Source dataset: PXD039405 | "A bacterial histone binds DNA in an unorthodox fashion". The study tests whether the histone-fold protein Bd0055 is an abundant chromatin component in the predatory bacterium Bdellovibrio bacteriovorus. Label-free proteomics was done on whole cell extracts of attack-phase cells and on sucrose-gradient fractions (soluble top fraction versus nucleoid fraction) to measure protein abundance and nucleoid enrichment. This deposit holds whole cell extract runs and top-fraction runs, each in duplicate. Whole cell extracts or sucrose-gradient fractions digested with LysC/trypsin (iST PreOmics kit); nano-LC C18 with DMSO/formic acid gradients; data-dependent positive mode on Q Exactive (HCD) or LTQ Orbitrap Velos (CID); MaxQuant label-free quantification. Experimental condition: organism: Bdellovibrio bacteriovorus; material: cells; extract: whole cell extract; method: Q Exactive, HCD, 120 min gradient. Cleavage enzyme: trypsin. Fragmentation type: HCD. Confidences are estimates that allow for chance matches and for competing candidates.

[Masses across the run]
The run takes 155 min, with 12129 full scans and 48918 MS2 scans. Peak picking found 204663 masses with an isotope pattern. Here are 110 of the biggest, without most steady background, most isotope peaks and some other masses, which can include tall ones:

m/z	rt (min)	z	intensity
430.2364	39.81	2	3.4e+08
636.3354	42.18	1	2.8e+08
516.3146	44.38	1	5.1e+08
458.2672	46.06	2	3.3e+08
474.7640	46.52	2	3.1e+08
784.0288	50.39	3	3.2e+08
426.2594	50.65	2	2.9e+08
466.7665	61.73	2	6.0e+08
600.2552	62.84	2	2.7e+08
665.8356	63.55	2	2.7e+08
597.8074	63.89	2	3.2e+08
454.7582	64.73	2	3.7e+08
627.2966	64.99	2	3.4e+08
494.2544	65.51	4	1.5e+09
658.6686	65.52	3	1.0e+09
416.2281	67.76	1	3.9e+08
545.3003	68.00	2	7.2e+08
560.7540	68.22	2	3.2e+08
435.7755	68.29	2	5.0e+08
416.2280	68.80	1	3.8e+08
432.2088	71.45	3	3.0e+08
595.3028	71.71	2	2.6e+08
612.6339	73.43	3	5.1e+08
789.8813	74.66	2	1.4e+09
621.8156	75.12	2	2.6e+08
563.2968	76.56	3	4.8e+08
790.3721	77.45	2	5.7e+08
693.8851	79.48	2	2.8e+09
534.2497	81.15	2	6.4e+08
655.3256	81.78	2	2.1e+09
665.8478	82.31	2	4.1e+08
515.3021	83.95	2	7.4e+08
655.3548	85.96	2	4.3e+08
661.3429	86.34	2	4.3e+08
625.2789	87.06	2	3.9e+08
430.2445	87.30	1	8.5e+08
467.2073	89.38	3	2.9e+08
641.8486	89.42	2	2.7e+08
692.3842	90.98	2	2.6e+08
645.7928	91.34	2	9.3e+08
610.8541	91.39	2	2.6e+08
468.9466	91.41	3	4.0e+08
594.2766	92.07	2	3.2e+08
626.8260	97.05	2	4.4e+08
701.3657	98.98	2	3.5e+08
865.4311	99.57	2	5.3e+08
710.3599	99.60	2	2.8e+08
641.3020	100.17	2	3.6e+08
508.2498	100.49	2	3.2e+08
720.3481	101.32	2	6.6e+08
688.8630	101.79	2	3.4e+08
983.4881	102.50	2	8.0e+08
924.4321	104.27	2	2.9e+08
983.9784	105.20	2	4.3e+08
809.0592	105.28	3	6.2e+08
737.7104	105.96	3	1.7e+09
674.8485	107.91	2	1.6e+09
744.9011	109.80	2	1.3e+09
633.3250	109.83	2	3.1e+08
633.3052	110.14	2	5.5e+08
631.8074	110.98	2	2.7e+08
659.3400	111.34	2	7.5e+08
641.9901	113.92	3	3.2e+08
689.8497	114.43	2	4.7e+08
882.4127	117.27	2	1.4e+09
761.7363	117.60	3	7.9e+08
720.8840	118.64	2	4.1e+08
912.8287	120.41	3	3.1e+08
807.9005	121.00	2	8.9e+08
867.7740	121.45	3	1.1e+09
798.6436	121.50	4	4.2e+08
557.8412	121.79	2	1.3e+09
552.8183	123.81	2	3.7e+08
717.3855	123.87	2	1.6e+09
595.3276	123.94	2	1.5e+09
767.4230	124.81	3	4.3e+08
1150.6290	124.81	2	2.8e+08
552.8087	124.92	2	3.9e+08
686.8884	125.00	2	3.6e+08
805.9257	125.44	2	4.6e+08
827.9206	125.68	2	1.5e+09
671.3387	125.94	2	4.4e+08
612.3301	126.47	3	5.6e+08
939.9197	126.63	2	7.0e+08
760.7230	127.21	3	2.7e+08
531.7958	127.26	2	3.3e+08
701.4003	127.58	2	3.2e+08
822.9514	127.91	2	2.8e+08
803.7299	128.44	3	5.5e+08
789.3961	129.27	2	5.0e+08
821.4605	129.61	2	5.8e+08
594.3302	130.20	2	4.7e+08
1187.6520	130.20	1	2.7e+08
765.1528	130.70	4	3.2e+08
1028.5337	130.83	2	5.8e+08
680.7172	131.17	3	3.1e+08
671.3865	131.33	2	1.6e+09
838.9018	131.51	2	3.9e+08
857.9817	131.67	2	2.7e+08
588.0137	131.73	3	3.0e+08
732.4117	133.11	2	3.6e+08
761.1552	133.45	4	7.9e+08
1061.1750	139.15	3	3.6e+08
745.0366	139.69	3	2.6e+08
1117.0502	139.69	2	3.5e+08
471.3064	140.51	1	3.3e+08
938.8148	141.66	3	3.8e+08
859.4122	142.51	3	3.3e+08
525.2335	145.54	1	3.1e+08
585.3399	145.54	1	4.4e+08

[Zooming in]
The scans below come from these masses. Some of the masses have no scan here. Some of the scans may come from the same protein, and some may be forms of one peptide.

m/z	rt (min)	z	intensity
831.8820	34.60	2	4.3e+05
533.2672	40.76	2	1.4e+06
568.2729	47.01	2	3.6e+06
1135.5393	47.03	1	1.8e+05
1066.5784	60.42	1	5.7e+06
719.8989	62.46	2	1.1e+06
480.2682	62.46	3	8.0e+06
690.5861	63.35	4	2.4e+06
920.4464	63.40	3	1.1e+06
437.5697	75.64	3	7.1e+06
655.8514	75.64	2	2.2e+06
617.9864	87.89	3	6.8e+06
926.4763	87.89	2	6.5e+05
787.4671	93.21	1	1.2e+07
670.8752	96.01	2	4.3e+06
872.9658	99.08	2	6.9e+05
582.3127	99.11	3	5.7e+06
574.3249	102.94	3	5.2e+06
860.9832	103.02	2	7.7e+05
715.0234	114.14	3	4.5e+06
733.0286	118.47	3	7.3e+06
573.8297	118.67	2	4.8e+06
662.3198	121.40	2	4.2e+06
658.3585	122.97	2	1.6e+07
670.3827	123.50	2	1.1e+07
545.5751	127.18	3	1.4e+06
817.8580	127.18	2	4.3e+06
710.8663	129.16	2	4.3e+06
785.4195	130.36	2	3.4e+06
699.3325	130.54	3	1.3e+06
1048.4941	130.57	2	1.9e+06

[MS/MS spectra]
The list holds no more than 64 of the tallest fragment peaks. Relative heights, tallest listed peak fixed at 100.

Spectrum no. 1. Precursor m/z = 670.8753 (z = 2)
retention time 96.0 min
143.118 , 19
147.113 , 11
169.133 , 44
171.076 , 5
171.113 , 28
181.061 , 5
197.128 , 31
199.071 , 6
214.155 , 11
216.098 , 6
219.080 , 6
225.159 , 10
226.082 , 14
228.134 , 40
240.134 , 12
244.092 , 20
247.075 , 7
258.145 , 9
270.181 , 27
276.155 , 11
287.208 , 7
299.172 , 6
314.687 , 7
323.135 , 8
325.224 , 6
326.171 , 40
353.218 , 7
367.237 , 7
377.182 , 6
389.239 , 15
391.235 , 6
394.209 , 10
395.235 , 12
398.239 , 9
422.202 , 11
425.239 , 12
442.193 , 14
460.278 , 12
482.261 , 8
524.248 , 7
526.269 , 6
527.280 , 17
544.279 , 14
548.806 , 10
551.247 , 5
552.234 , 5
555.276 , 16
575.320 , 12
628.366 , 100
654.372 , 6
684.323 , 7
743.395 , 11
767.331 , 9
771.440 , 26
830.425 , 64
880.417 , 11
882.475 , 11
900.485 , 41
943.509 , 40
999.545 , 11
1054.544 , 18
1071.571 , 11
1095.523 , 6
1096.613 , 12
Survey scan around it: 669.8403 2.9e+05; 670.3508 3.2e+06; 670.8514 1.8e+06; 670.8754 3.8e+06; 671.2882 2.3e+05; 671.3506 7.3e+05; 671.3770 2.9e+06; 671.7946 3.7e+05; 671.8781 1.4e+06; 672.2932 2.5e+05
Leading candidate: GLVQISDPAAIEK (very strong)
Fragment ions: 628.366 -> y6, 830.425 -> y8, 943.509 -> y9, 228.134 -> int(VQ), 171.113 -> b2, 270.181 -> b3, 143.118 -> a2, 1054.544 -> y10-NH3, 527.280 -> y10-H2O 2+, 389.239 -> y3, 240.134 -> int(PAA), 460.278 -> y4, 743.395 -> y7, 147.113 -> y1, 276.155 -> y2, 1071.571 -> y10, 398.239 -> b4, 258.145 -> y2-H2O, 482.261 -> int(PAAIE), 353.218 -> int(PAAI), 314.687 -> y6 2+
Probably co-isolated: ENPVEVPPSLMK, 2+, precursor 670.35. Ions: 244.092 -> b2, 391.235 -> y3, 575.320 -> y5, 771.440 -> y7, 900.485 -> y8, 1096.613 -> y10

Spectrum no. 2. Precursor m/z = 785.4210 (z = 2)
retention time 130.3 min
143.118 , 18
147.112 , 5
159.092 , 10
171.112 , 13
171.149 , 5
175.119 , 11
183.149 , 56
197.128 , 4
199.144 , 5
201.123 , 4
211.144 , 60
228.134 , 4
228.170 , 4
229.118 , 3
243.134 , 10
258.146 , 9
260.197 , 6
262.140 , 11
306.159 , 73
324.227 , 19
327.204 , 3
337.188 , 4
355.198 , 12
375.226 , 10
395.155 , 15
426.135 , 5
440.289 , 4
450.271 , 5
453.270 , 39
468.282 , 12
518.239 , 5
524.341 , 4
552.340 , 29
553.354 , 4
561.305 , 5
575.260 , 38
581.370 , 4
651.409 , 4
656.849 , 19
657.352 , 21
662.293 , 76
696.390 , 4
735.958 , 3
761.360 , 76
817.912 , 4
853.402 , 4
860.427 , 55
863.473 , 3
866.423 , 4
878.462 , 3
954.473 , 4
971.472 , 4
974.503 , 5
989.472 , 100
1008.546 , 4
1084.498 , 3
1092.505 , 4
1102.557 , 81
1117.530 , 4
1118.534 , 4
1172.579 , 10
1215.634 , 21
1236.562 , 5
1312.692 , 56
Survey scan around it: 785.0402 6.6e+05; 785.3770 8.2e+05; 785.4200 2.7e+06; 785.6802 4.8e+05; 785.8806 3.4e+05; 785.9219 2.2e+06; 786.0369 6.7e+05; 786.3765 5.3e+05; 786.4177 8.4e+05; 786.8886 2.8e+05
Leading candidate: SGIPLLEVVSGPDMR (very strong)
Fragment ions: 989.472 -> y9, 1102.557 -> y10, 761.360 -> y7, 662.293 -> y6, 306.159 -> y2, 211.144 -> int(IP), 183.149 -> int(IP-CO), 1312.692 -> y12, 860.427 -> y8, 453.270 -> int(PLLE), 575.260 -> y5, 552.340 -> int(PLLEV), 657.352 -> y12 2+ isotope, 1215.634 -> y11, 324.227 -> int(IPL), 656.849 -> y12 2+, 143.118 -> int(GI-CO), 171.112 -> int(GI), 355.198 -> b4, 468.282 -> b5, 175.119 -> y1, 243.134 -> int(LE), 258.146 -> b3, 518.239 -> y4, 199.144 -> int(VV), 450.271 -> b5-H2O, 171.149 -> int(VV-CO), 337.188 -> b4-H2O, 581.370 -> b6, 201.123 -> int(EV-CO), 440.289 -> a5, 651.409 -> int(PLLEVV), 229.118 -> int(EV), 327.204 -> a4

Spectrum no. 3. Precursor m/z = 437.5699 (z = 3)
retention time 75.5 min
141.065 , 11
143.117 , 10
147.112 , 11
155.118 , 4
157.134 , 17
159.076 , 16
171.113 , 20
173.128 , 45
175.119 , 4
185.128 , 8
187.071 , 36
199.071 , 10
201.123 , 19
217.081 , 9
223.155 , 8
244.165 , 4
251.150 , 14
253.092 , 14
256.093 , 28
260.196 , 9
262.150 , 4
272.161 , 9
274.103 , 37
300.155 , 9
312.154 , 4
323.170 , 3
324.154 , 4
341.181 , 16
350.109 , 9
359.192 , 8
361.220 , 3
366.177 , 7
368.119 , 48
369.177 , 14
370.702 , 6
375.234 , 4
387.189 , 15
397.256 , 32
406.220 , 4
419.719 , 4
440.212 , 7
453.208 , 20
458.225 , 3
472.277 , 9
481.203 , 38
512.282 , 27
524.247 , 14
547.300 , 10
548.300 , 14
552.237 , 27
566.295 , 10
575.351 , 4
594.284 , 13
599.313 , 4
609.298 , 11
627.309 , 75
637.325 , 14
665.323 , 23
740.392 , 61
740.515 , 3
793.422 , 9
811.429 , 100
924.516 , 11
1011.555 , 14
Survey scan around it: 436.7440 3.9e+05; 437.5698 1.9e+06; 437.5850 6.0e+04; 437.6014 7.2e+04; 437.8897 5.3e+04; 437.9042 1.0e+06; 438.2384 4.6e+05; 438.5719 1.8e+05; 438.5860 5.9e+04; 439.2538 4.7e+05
Leading candidate: LGESIAIDDHIK (very strong)
Fragment ions: 811.429 -> y7, 627.309 -> y5, 740.392 -> y6, 368.119 -> int(DDH), 173.128 -> int(SI-CO), 481.203 -> int(IDDH), 274.103 -> int(GES), 187.071 -> int(GE), 397.256 -> y3, 256.093 -> int(GES-H2O), 512.282 -> y4, 171.113 -> b2, 201.123 -> int(SI), 157.134 -> int(IA-CO), 159.076 -> int(GE-CO), 387.189 -> b4, 369.177 -> b4-H2O, 1011.555 -> y9, 251.150 -> int(HI), 253.092 -> int(DH), 924.516 -> y8, 147.112 -> y1, 609.298 -> y5-H2O, 143.117 -> a2, 199.071 -> int(ES-H2O), 300.155 -> b3, 260.196 -> y2, 272.161 -> a3, 793.422 -> y7-H2O, 217.081 -> int(ES), 223.155 -> int(HI-CO), 359.192 -> a4, 185.128 -> int(IA), 366.177 -> int(DHI), 370.702 -> y6 2+, 406.220 -> y7 2+, 599.313 -> y11 2+

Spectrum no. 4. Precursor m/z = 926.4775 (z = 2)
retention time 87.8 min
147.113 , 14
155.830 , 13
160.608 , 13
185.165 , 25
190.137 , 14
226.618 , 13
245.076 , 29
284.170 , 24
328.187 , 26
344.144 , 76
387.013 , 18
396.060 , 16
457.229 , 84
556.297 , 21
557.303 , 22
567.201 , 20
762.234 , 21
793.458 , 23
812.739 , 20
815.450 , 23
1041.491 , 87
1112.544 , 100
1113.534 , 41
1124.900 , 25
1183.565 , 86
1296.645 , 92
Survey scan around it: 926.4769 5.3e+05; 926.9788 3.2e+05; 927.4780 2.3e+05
Leading candidate: LVDEVLAANAQTVEDHK (very strong)
Fragment ions: 1112.544 -> y10, 1296.645 -> y12, 1041.491 -> y9, 1183.565 -> y11, 457.229 -> b4, 344.144 -> int(VDE), 245.076 -> int(DE), 328.187 -> b3, 185.165 -> a2, 284.170 -> y2, 793.458 -> b8-H2O, 556.297 -> b5, 147.113 -> y1

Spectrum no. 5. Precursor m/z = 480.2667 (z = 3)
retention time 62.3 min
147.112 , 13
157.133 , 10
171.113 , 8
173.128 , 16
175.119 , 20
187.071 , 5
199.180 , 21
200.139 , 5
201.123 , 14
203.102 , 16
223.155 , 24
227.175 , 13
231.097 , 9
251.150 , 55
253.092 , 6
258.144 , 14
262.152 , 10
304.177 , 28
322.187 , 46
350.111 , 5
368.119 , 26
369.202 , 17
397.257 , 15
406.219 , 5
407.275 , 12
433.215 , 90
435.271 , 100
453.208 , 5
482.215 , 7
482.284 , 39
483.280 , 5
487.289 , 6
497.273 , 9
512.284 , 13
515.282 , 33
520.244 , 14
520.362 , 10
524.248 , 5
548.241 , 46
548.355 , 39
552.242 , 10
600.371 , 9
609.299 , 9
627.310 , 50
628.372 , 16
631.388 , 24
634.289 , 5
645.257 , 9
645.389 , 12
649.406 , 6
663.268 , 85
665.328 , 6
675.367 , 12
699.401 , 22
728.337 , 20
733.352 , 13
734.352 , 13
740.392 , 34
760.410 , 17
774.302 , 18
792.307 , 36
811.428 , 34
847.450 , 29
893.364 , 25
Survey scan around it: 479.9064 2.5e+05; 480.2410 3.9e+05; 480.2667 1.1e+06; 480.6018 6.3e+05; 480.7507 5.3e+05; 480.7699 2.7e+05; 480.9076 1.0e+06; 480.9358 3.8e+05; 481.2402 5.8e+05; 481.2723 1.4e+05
Compared with scan 3, the neutral mass is about 128.09 Da heavier. Shared peaks include that scan's y1, y3, y4, y5, y6, y7 and y7 2+. Shifted by that mass: that scan's b4 to 515.282 (b5 here).
Leading candidate: KLGESIAIDDHIK (very strong)
Fragment ions: 627.310 -> y5, 740.392 -> y6, 811.428 -> y7, 515.282 -> b5, 699.401 -> b7, 628.372 -> b6, 397.257 -> y3, 258.144 -> b5 2+, 147.112 -> y1, 512.284 -> y4, 600.371 -> a6, 497.273 -> b5-H2O, 609.299 -> y5-H2O, 487.289 -> a5, 406.219 -> y7 2+
Probably co-isolated: HLALITEDDGNSR, 3+, precursor 480.91. Ions: 175.119 -> y1, 251.150 -> b2, 262.152 -> y2, 322.187 -> b3, 433.215 -> y4, 435.271 -> b4, 548.241 -> y5, 548.355 -> b5, 649.406 -> b6, 663.268 -> y6, 792.307 -> y7, 893.364 -> y8

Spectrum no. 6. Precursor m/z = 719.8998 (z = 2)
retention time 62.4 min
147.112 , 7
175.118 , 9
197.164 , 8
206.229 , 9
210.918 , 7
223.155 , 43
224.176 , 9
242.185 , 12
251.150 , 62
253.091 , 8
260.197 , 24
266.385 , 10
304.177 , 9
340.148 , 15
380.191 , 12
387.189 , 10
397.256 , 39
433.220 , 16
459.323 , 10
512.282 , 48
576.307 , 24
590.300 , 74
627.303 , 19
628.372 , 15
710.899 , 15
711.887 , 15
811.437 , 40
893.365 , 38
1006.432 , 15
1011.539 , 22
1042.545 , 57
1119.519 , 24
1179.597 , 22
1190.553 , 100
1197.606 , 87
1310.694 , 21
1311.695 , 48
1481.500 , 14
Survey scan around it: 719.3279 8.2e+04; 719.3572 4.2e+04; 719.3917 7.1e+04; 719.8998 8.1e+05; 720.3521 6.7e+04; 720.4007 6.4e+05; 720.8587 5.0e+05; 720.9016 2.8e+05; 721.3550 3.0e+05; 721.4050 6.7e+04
Same neutral mass as scan 5, at another charge and at about the same time. Recurring here: scan 5's b6, y1, y3, y4, y5 and y7.
Leading candidate: KLGESIAIDDHIK (very strong)
Fragment ions: 1197.606 -> y11, 590.300 -> b11 2+, 251.150 -> int(HI), 1042.545 -> b10, 512.282 -> y4, 223.155 -> int(HI-CO), 811.437 -> y7, 397.256 -> y3, 260.197 -> y2, 1179.597 -> b11, 1011.539 -> y9, 1310.694 -> y12, 627.303 -> y5, 710.899 -> prec-H2O 2+, 628.372 -> b6, 242.185 -> b2, 387.189 -> int(LGES), 224.176 -> b2-H2O, 253.091 -> int(DH), 147.112 -> y1

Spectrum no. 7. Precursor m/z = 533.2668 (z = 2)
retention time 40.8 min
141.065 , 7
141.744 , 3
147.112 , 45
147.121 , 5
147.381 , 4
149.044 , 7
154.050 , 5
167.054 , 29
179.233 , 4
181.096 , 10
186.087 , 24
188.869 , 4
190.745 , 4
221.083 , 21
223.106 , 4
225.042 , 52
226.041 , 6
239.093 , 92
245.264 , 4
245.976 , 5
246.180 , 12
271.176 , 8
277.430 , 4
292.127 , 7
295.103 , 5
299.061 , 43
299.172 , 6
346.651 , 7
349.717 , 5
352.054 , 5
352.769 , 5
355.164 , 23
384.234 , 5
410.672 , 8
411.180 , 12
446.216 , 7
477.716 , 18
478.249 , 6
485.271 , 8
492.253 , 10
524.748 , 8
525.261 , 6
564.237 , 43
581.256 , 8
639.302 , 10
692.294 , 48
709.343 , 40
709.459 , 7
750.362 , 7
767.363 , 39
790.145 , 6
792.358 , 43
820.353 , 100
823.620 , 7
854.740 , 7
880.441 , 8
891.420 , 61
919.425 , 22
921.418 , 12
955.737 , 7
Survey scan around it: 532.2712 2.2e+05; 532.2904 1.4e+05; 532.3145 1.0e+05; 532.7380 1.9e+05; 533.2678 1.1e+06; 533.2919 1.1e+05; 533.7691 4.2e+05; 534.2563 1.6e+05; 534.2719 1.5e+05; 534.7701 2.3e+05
Leading candidate: no peptide assigned

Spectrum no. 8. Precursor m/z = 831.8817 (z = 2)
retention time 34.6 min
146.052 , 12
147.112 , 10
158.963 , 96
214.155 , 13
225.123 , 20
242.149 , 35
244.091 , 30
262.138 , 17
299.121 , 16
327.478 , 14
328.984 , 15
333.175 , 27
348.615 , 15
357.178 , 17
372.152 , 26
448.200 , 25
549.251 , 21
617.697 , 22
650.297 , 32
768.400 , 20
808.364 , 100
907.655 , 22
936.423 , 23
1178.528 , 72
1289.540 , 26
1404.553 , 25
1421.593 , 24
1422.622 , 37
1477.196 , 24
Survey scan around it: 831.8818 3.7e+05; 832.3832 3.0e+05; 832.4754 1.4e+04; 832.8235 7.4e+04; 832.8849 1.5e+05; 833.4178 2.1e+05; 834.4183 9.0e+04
Leading candidate: IQDQNQQSATTDADK (very strong)
Fragment ions: 808.364 -> y8, 1178.528 -> y11, 242.149 -> b2, 650.297 -> y6, 244.091 -> int(QD), 333.175 -> y3, 1289.540 -> y12-NH3, 372.152 -> int(QDQ), 448.200 -> y4, 1421.593 -> y13, 936.423 -> y9, 549.251 -> y5, 225.123 -> b2-NH3, 357.178 -> b3, 262.138 -> y2, 214.155 -> a2, 147.112 -> y1

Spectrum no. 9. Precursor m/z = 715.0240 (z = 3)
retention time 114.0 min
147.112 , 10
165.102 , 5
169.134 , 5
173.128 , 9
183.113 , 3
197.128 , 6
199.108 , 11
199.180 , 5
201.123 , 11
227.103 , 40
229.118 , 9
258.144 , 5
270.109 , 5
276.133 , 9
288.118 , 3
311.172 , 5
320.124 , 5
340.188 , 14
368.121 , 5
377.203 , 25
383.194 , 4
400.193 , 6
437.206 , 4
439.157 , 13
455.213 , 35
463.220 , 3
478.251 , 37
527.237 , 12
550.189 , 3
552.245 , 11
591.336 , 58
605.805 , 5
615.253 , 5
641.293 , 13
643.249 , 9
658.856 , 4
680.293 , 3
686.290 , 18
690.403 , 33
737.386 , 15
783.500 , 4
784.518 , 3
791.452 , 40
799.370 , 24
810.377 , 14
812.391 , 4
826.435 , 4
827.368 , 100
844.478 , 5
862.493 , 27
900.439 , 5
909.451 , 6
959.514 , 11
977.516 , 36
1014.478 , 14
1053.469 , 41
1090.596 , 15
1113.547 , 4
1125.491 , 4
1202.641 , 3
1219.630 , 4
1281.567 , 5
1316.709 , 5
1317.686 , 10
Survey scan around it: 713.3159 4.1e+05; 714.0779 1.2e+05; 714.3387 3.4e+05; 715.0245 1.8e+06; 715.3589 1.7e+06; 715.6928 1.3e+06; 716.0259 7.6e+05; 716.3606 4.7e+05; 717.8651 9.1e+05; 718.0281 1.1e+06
Leading candidate: FQDDHALPELDATVLTTEK (very strong)
Fragment ions: 827.368 -> b7, 591.336 -> y5, 1053.469 -> b9, 791.452 -> y7, 227.103 -> int(PE), 478.251 -> y4, 977.516 -> y9, 455.213 -> int(PELD), 690.403 -> y6, 862.493 -> y8, 377.203 -> y3, 799.370 -> a7, 1090.596 -> y10, 340.188 -> int(LPE), 439.157 -> int(DDHA), 641.293 -> b11 2+, 527.237 -> b9 2+, 201.123 -> int(TV), 199.108 -> int(PE-CO), 959.514 -> y9-H2O, 147.112 -> y1, 229.118 -> int(LD), 173.128 -> int(TV-CO), 643.249 -> b5, 276.133 -> b2, 258.144 -> y2-H2O, 368.121 -> int(DDH), 1281.567 -> b11, 615.253 -> a5, 1316.709 -> y12, 844.478 -> y8-H2O, 270.109 -> int(DAT-H2O), 1219.630 -> y11, 658.856 -> y12 2+, 183.113 -> int(TV-H2O), 288.118 -> int(DAT)

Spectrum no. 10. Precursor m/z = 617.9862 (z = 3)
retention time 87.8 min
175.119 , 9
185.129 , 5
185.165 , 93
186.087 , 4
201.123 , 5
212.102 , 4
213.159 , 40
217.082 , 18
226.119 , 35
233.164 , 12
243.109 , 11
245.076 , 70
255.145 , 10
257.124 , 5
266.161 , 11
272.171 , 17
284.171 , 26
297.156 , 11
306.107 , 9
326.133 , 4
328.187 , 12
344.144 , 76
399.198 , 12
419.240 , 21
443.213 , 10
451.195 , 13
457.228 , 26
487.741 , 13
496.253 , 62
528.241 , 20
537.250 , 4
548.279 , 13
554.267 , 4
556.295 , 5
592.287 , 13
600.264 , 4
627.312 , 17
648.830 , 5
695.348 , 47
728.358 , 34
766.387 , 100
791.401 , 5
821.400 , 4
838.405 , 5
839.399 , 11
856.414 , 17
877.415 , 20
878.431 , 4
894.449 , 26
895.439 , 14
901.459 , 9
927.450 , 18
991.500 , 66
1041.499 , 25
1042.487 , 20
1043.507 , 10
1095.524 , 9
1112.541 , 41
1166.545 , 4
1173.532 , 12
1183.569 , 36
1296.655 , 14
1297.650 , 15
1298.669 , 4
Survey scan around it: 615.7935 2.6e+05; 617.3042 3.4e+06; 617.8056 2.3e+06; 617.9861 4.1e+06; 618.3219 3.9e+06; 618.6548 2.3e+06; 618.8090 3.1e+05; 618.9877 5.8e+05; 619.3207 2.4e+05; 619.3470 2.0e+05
The same neutral mass as scan 4, at another charge and at about the same time. Recurring here: that scan's b3, b4, b5, y2, y9, y10, y11 and y12.
Leading candidate: LVDEVLAANAQTVEDHK (very strong)
Fragment ions: 185.165 -> a2, 344.144 -> int(VDE), 1112.541 -> y10, 213.159 -> b2, 1183.569 -> y11, 728.358 -> y6, 284.171 -> y2, 457.228 -> b4, 1041.499 -> y9, 528.241 -> y4, 927.450 -> y8, 856.414 -> y7, 627.312 -> y5, 1297.650 -> y12 isotope, 1296.655 -> y12, 592.287 -> y11 2+, 399.198 -> y3, 328.187 -> b3, 266.161 -> y2-H2O, 839.399 -> y7-NH3, 443.213 -> int(VDEV), 648.830 -> y12 2+, 257.124 -> int(AAN), 556.295 -> b5, 838.405 -> y7-H2O, 1166.545 -> y11-NH3, 326.133 -> int(VDE-H2O)

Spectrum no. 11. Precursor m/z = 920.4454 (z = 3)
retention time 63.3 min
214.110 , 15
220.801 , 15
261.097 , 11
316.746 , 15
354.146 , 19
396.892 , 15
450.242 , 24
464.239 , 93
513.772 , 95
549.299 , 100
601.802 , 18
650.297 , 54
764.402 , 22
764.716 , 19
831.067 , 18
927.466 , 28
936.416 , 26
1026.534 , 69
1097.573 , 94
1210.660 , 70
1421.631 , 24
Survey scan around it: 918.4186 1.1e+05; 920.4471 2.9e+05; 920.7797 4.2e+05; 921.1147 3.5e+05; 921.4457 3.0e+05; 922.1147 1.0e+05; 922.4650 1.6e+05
Leading candidate: IHREEVYVAIQDQNQQSATTDADK (strong)
Fragment ions: 549.299 -> b9 2+, 513.772 -> b8 2+, 1097.573 -> b9, 464.239 -> b7 2+, 1210.660 -> b10, 1026.534 -> b8, 650.297 -> y6, 927.466 -> b7, 936.416 -> y9, 1421.631 -> y13, 764.402 -> b6

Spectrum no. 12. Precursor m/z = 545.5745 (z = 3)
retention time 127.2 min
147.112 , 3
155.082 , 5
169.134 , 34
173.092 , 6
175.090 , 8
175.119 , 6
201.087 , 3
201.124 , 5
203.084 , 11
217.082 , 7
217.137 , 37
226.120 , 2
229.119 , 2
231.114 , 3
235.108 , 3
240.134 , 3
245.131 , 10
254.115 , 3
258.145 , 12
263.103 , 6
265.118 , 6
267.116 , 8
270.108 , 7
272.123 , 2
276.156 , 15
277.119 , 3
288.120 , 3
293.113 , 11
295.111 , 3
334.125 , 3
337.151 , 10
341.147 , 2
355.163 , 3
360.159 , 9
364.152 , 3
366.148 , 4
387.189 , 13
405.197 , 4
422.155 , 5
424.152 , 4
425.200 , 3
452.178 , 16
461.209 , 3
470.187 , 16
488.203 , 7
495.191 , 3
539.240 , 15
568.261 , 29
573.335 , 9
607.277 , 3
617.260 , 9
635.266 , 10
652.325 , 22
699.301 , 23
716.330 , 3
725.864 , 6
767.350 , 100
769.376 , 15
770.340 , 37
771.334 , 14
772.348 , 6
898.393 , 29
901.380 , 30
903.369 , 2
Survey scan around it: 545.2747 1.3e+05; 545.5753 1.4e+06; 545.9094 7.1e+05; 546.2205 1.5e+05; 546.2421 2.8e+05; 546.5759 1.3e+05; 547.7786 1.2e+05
Leading candidate: EAATDFVMAMYEEK (very strong)
Fragment ions: 770.340 -> y6, 901.380 -> y7, 568.261 -> y4, 699.301 -> y5, 470.187 -> b5-H2O, 276.156 -> y2, 387.189 -> y3-H2O, 258.145 -> y2-H2O, 635.266 -> b6, 617.260 -> b6-H2O, 488.203 -> b5, 270.108 -> int(ATD-H2O), 173.092 -> a2, 422.155 -> int(YEE), 366.148 -> int(AMY), 405.197 -> y3, 424.152 -> int(MYE), 147.112 -> y1, 288.120 -> int(ATD), 334.125 -> int(MAM), 364.152 -> int(TDF), 201.087 -> b2, 716.330 -> b7-H2O, 495.191 -> int(AMYE), 254.115 -> b3-H2O, 355.163 -> b4-H2O, 341.147 -> y5-H2O 2+, 272.123 -> b3

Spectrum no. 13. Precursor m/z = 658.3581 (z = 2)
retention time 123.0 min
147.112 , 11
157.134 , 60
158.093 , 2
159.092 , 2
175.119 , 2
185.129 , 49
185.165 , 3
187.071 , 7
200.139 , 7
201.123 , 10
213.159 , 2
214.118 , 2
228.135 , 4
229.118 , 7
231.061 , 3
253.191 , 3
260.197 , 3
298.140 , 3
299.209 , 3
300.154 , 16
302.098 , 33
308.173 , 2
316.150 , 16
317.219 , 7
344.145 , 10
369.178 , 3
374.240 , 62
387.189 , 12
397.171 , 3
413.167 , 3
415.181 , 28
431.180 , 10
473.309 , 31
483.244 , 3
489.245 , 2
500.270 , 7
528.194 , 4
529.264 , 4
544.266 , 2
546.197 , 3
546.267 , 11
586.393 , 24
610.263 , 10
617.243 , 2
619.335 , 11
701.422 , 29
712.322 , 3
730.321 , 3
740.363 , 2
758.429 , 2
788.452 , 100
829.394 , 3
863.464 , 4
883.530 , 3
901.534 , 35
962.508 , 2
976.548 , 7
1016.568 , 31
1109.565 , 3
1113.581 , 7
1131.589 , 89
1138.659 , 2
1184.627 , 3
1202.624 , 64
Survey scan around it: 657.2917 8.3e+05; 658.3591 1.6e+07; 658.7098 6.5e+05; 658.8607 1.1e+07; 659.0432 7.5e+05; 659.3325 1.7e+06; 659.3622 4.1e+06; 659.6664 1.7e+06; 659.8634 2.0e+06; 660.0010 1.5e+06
Leading candidate: IADDLSDIVGGIK (very strong)
Fragment ions: 788.452 -> y8, 1131.589 -> y11, 1202.624 -> y12, 374.240 -> y4, 157.134 -> a2, 185.129 -> b2, 901.534 -> y9, 302.098 -> int(ADD), 473.309 -> y5, 1016.568 -> y10, 701.422 -> y7, 415.181 -> b4, 586.393 -> y6, 300.154 -> b3, 316.150 -> int(DLS), 387.189 -> a4, 147.112 -> y1, 344.145 -> int(DDL), 431.180 -> int(DDLS), 201.123 -> int(LS), 500.270 -> y10-NH3 2+, 1113.581 -> y11-H2O, 229.118 -> int(DL), 317.219 -> y3, 187.071 -> int(AD), 228.135 -> int(GGI), 397.171 -> b4-H2O, 730.321 -> b7, 298.140 -> int(DLS-H2O), 260.197 -> y2, 883.530 -> y9-H2O, 712.322 -> b7-H2O, 1184.627 -> y12-H2O, 231.061 -> int(DD), 185.165 -> int(IV-CO), 299.209 -> y3-H2O, 214.118 -> int(VGG), 213.159 -> int(IV)

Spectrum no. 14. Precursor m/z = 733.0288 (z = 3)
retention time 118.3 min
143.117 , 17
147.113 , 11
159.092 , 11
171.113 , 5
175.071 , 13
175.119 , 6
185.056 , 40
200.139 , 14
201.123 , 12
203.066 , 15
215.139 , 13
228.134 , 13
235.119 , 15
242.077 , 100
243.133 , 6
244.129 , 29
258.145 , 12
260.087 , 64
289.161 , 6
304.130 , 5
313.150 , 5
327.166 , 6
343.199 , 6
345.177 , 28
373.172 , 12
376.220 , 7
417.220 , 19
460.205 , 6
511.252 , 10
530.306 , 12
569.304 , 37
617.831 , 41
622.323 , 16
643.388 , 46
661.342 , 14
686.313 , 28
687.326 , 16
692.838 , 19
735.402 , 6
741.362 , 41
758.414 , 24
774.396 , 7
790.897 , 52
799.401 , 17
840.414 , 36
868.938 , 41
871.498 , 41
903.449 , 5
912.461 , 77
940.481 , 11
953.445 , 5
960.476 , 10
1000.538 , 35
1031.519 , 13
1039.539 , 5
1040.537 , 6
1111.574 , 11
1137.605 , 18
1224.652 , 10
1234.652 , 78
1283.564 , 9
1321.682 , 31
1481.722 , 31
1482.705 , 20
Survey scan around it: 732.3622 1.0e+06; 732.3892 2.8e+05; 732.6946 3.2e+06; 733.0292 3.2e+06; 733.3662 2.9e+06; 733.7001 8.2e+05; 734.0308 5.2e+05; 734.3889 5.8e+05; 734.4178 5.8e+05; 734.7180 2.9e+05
Leading candidate: DSGLSGVVC[Carbamidomethyl]SPHELDLLQNR as its M+1 isotope (very strong)
Fragment ions: 242.077 -> b3-H2O, 1234.652 -> y10, 912.461 -> y16 2+, 260.087 -> b3, 790.897 -> y13 2+, 643.388 -> y5, 871.498 -> y7, 617.831 -> y10 2+, 868.938 -> y15 2+, 741.362 -> y12 2+, 185.056 -> b2-H2O, 569.304 -> y9 2+, 1000.538 -> y8, 1481.722 -> y12, 1321.682 -> y11, 244.129 -> int(SGV), 345.177 -> a4, 758.414 -> y6, 417.220 -> y3, 1137.605 -> y9, 143.117 -> int(GL-CO), 203.066 -> b2, 235.119 -> int(PH), 661.342 -> y11 2+, 175.071 -> a2, 215.139 -> int(EL-CO), 201.123 -> int(LS), 530.306 -> y4, 258.145 -> int(SGL), 373.172 -> b4, 960.476 -> y17-NH3 2+, 343.199 -> int(SGVV), 289.161 -> y2, 175.119 -> y1, 460.205 -> b5, 243.133 -> int(EL), 903.449 -> y16-H2O 2+, 171.113 -> int(GL)

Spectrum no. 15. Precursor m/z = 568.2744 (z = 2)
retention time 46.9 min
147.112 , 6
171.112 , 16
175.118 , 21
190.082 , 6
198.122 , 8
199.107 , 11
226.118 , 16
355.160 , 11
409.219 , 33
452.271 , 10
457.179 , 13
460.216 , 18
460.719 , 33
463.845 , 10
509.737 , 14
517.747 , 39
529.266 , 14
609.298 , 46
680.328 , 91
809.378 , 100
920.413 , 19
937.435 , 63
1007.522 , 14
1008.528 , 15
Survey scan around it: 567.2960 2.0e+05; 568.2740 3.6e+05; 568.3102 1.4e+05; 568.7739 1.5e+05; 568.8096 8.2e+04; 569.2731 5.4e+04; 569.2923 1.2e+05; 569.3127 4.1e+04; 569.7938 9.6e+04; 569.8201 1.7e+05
Leading candidate: TPQEAAEYAR (very strong)
Fragment ions: 809.378 -> y7, 680.328 -> y6, 937.435 -> y8, 609.298 -> y5, 517.747 -> y9 2+, 409.219 -> y3, 175.118 -> y1, 920.413 -> y8-NH3, 460.216 -> y8-H2O 2+, 171.112 -> a2, 226.118 -> int(PQ), 355.160 -> int(PQE), 199.107 -> b2, 198.122 -> int(PQ-CO)

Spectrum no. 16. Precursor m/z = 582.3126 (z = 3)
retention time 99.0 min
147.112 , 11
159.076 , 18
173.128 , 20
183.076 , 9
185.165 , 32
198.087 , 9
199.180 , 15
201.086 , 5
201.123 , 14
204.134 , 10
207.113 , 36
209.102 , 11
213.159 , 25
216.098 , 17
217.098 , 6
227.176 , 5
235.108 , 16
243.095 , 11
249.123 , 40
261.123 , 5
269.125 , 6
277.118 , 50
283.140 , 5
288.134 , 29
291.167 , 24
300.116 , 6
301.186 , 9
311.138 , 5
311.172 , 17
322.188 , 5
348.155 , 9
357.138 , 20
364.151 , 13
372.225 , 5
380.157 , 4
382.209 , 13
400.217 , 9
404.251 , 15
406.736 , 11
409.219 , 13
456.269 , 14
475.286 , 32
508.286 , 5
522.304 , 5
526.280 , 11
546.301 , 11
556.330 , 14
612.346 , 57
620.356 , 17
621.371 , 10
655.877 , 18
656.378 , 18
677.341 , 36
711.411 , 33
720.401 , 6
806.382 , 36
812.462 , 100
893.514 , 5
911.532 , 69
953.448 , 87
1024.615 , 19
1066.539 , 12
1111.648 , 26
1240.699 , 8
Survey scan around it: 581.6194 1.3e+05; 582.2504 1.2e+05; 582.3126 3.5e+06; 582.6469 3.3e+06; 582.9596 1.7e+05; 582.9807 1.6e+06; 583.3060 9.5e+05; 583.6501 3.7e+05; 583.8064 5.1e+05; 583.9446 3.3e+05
Leading candidate: ASFEAGASLVTVHALSGK (very strong)
Fragment ions: 812.462 -> y8, 911.532 -> y9, 612.346 -> y6, 277.118 -> int(FE), 249.123 -> int(FE-CO), 207.113 -> int(SF-CO), 711.411 -> y7, 475.286 -> y5, 288.134 -> b3-H2O, 1111.648 -> y11, 291.167 -> y3, 173.128 -> int(SL-CO), 1024.615 -> y10, 656.378 -> y14 2+ isotope, 655.877 -> y14 2+, 159.076 -> b2, 216.098 -> int(GAS), 620.356 -> y13 2+, 235.108 -> int(SF), 404.251 -> y4, 556.330 -> y11 2+, 456.269 -> y9 2+, 201.123 -> int(SL), 409.219 -> int(TVHA), 364.151 -> int(SFE), 406.736 -> y8 2+, 147.112 -> y1, 209.102 -> int(HA), 204.134 -> y2, 198.087 -> int(GAS-H2O), 183.076 -> int(EA-H2O), 348.155 -> int(FEA), 720.401 -> y15 2+, 217.098 -> int(SF-H2O), 201.086 -> int(EA), 322.188 -> int(HAL), 893.514 -> y9-H2O
Probably co-isolated: VLFEMNGVTR, 2+, precursor 583.31. Ions: 213.159 -> b2, 546.301 -> y5, 677.341 -> y6, 806.382 -> y7, 953.448 -> y8, 1066.539 -> y9

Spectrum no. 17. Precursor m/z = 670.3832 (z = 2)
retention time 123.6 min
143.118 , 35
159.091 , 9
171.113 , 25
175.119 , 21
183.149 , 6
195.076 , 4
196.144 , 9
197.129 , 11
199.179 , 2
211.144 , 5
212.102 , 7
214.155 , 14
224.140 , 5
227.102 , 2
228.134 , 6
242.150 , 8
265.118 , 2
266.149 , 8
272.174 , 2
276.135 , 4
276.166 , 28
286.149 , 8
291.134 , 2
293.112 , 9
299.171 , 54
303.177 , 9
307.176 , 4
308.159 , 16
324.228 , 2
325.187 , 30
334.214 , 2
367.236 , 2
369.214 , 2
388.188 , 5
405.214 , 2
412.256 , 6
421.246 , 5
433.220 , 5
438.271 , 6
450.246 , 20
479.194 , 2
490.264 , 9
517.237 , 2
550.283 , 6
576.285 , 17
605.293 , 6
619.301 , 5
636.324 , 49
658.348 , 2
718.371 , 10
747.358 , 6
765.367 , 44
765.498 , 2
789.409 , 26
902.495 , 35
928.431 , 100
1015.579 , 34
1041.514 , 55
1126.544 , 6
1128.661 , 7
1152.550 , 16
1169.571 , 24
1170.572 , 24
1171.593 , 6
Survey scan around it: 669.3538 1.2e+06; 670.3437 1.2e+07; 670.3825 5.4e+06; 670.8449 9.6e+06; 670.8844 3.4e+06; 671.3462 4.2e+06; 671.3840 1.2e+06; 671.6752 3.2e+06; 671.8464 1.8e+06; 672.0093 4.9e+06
Leading candidate: NPIILALDVDTR (very strong)
Fragment ions: 902.495 -> y8, 1015.579 -> y9, 325.187 -> b3, 276.166 -> y2, 789.409 -> y7, 175.119 -> y1, 308.159 -> b3-NH3, 718.371 -> y6, 490.264 -> y4, 1128.661 -> y10, 212.102 -> b2, 438.271 -> b4, 605.293 -> y5, 421.246 -> b4-NH3, 195.076 -> b2-NH3, 307.176 -> b3-H2O, 324.228 -> int(PII)
Probably co-isolated: AVQLYEWFQR, 2+, precursor 670.34. Ions: 171.113 -> b2, 299.171 -> b3, 303.177 -> y2, 412.256 -> b4, 450.246 -> y3, 636.324 -> y4, 765.367 -> y5, 928.431 -> y6, 1041.514 -> y7, 1169.571 -> y8

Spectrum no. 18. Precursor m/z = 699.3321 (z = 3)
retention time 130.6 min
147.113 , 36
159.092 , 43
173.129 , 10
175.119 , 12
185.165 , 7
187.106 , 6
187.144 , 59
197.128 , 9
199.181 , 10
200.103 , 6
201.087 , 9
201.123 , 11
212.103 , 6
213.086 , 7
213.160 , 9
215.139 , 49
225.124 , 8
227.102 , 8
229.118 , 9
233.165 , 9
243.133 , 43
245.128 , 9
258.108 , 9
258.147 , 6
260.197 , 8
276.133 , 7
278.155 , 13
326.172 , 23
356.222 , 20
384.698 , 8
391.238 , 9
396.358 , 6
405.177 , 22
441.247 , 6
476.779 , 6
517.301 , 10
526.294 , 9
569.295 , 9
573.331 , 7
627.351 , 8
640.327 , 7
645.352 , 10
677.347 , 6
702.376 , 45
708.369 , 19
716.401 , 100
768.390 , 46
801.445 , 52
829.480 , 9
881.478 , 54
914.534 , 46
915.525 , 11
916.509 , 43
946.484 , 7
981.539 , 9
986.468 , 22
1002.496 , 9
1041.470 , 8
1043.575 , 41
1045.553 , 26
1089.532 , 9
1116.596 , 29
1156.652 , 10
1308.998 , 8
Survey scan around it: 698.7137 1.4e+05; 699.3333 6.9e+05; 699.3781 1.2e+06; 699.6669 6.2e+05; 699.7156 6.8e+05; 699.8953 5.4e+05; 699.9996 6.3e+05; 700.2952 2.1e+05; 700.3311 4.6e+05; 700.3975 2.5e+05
Leading candidate: TIFQEMWASGNDPEVIMK (strong)
Fragment ions: 716.401 -> y6, 187.144 -> a2, 215.139 -> b2, 159.092 -> W immonium, 147.113 -> y1, 326.172 -> int(PEV), 405.177 -> int(FQE), 278.155 -> y2, 391.238 -> y3, 197.128 -> b2-H2O, 1089.532 -> y10, 1002.496 -> y9

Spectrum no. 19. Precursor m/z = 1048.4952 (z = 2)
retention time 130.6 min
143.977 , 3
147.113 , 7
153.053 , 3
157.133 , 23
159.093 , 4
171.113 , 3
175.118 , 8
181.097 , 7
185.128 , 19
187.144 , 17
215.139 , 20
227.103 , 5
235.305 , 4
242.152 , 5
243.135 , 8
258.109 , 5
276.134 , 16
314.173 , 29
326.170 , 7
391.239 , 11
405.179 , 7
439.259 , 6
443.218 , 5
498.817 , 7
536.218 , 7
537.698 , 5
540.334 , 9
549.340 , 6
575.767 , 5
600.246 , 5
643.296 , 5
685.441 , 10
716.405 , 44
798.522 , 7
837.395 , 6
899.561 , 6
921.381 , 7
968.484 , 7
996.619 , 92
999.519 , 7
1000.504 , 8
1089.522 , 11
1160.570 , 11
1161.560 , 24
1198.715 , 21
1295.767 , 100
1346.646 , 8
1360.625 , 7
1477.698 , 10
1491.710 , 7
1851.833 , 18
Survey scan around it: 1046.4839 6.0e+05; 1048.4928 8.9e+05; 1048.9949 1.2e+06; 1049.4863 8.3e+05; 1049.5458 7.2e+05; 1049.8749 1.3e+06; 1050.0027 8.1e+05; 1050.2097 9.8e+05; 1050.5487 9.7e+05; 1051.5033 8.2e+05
Same neutral mass as scan 18, in a different charge state and at about the same time. Shared peaks include scan 18's b2, y1, y3, y6 and y10.
Leading candidate: TIFQEMWASGNDPEVIMK (strong)
Fragment ions: 716.405 -> y6, 215.139 -> b2, 187.144 -> a2, 1089.522 -> y10, 1160.570 -> y11, 391.239 -> y3, 1477.698 -> y13, 1346.646 -> y12, 536.218 -> int(FQEM), 405.179 -> int(FQE), 147.113 -> y1, 326.170 -> int(PEV), 439.259 -> int(PEVI), 159.093 -> W immonium

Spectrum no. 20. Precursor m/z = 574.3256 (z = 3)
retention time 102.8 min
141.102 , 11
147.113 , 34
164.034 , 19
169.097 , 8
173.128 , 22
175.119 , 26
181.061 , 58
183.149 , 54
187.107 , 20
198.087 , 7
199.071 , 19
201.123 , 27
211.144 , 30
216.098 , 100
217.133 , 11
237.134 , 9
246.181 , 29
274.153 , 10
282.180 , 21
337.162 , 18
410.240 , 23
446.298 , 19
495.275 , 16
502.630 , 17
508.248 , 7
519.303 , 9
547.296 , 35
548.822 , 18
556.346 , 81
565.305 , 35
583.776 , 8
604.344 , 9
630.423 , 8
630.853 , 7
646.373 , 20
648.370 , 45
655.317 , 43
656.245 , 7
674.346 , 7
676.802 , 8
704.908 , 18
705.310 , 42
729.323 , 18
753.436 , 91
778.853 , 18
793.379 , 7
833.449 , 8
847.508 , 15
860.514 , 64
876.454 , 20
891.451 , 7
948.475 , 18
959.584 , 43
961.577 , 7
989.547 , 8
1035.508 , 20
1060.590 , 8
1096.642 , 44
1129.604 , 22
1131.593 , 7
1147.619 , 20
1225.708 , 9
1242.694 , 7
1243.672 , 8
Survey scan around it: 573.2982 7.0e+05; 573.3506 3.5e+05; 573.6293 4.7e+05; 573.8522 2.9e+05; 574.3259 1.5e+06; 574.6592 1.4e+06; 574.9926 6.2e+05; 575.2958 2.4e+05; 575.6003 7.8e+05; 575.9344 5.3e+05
Leading candidate: SQPIAQHVTELASLVK (very strong)
Fragment ions: 216.098 -> b2, 753.436 -> y14 2+, 860.514 -> y8, 648.370 -> y12 2+, 1096.642 -> y10, 959.584 -> y9, 547.296 -> int(PIAQH), 147.113 -> y1, 246.181 -> y2, 410.240 -> int(QPIA), 282.180 -> int(PIA), 646.373 -> int(PIAQHV), 446.298 -> y4, 199.071 -> b2-NH3, 548.822 -> y10 2+, 704.908 -> y13 2+, 337.162 -> int(AQH), 502.630 -> y14 3+, 604.344 -> y11-NH3 2+, 630.423 -> y6, 198.087 -> b2-H2O

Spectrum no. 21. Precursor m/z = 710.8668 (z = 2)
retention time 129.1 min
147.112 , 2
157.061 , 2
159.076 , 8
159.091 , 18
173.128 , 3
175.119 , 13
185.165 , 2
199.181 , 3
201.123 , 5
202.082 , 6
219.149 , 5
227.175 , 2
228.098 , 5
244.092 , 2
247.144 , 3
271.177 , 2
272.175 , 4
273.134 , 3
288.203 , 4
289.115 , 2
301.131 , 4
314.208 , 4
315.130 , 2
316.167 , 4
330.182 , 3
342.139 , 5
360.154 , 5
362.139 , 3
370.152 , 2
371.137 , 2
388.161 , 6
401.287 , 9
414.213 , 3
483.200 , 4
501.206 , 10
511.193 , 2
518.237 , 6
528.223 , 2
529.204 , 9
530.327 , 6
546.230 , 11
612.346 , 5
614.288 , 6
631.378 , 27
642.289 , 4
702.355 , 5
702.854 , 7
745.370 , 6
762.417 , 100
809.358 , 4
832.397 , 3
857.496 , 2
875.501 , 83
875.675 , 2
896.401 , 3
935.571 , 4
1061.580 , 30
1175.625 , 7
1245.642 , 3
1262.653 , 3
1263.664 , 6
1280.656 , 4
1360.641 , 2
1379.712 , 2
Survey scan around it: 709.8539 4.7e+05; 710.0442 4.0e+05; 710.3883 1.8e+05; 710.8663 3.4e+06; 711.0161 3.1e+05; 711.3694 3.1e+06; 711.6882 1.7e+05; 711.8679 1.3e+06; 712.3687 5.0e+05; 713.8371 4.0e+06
Leading candidate: ASSNWIMTELLR (very strong)
Fragment ions: 762.417 -> y6, 875.501 -> y7, 1061.580 -> y8, 631.378 -> y5, 159.091 -> W immonium, 175.119 -> y1, 546.230 -> b5, 529.204 -> b5-NH3, 401.287 -> y3, 159.076 -> b2, 702.854 -> prec-NH3 2+ isotope, 1175.625 -> y9, 388.161 -> int(SNW), 518.237 -> a5, 530.327 -> y4, 202.082 -> int(SN), 702.355 -> prec-NH3 2+, 228.098 -> b3-H2O, 342.139 -> b4-H2O, 360.154 -> b4, 288.203 -> y2, 301.131 -> int(NW), 642.289 -> b6-NH3, 199.181 -> int(LL-CO), 1262.653 -> y10, 362.139 -> int(MTE), 414.213 -> int(NWI), 273.134 -> int(NW-CO), 289.115 -> int(SSN), 528.223 -> b5-H2O, 857.496 -> y7-H2O, 227.175 -> int(LL), 370.152 -> int(SNW-H2O), 271.177 -> y2-NH3

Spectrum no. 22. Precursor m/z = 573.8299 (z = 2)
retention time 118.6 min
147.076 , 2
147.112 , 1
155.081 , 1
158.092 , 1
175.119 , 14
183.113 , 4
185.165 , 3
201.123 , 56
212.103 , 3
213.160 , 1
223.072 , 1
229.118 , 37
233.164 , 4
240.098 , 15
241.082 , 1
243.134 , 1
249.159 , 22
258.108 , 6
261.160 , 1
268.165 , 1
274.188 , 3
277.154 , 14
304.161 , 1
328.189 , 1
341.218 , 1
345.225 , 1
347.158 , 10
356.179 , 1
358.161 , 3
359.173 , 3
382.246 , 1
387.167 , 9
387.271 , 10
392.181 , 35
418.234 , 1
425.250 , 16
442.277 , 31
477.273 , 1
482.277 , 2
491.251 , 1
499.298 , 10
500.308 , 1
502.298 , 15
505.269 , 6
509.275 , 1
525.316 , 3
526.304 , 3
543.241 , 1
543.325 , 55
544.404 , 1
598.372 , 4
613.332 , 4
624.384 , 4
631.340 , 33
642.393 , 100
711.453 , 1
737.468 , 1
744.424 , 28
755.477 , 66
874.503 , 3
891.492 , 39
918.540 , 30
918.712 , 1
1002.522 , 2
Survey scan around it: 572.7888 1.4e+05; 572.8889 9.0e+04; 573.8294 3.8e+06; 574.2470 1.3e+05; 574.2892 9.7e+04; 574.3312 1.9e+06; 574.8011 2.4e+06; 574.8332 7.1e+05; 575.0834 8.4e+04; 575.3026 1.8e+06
Leading candidate: DLYLVTPGIR (very strong)
Fragment ions: 642.393 -> y6, 755.477 -> y7, 201.123 -> a2, 543.325 -> y5, 229.118 -> b2, 392.181 -> b3, 442.277 -> y4, 918.540 -> y8, 249.159 -> int(LY-CO), 425.250 -> y4-NH3, 277.154 -> int(LY), 175.119 -> y1, 505.269 -> b4, 624.384 -> y6-H2O, 525.316 -> y5-H2O, 185.165 -> int(LV-CO), 737.468 -> y7-H2O, 158.092 -> y1-NH3, 155.081 -> int(PG), 477.273 -> a4, 213.160 -> int(LV), 345.225 -> y3, 268.165 -> int(PGI)
Probably co-isolated: EQFLEDLVR, 2+, precursor 574.80. Ions: 258.108 -> b2, 274.188 -> y2, 387.271 -> y3, 502.298 -> y4, 631.340 -> y5, 744.424 -> y6, 891.492 -> y7

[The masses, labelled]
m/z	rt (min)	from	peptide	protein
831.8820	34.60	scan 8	IQDQNQQSATTDADK	csrA
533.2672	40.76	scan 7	no label	-
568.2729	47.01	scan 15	TPQEAAEYAR	gatB
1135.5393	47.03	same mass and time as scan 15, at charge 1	TPQEAAEYAR	gatB
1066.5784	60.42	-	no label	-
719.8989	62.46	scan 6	KLGESIAIDDHIK	csrA
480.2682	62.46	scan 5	KLGESIAIDDHIK	csrA
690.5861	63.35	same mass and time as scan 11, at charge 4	IHREEVYVAIQDQNQQSATTDADK	csrA
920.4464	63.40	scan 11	IHREEVYVAIQDQNQQSATTDADK	csrA
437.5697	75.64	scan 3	LGESIAIDDHIK	csrA
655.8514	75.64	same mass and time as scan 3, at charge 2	LGESIAIDDHIK	csrA
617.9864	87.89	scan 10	LVDEVLAANAQTVEDHK	gatB
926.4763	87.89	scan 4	LVDEVLAANAQTVEDHK	gatB
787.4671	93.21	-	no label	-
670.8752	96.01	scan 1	GLVQISDPAAIEK	gatB
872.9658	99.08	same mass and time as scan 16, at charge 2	ASFEAGASLVTVHALSGK	pyrF
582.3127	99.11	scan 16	ASFEAGASLVTVHALSGK	pyrF
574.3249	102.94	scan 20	SQPIAQHVTELASLVK	pyrF
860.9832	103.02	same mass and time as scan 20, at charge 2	SQPIAQHVTELASLVK	pyrF
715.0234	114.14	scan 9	FQDDHALPELDATVLTTEK	gatB
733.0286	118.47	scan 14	DSGLSGVVC[Carbamidomethyl]SPHELDLLQNR as its M+1 isotope	pyrF
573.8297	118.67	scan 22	DLYLVTPGIR	pyrF
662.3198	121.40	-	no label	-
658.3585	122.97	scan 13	IADDLSDIVGGIK	pyrF
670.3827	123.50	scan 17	NPIILALDVDTR	pyrF
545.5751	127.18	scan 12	EAATDFVMAMYEEK	pyrF
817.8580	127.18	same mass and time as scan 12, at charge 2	EAATDFVMAMYEEK	pyrF
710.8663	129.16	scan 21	ASSNWIMTELLR	gatB
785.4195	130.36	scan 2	SGIPLLEVVSGPDMR	gatB
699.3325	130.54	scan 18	TIFQEMWASGNDPEVIMK	gatB
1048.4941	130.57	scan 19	TIFQEMWASGNDPEVIMK	gatB

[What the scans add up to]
- Scans 1, 2, 4, 9, 10, 15, 18, 19 and 21: 7 peptides of Aspartyl/glutamyl-tRNA(Asn/Gln) amidotransferase subunit B (gatB, P61341). These scans cover residues 147-171, 306-324, 342-353, 391-408 and 411-440 of its 477 residues.
- Scans 3, 5, 6, 8 and 11: 4 peptides of Translational regulator CsrA (csrA, A0A1Z3NBQ1). These scans cover residues 7-19 and 42-65 of its 75 residues.
- Scans 12, 13, 14, 16, 17, 20 and 22: 7 peptides of Orotidine 5'-phosphate decarboxylase (pyrF, Q6MIZ8). These scans cover residues 12-23, 29-41, 83-100, 141-186 and 226-239 of its 239 residues.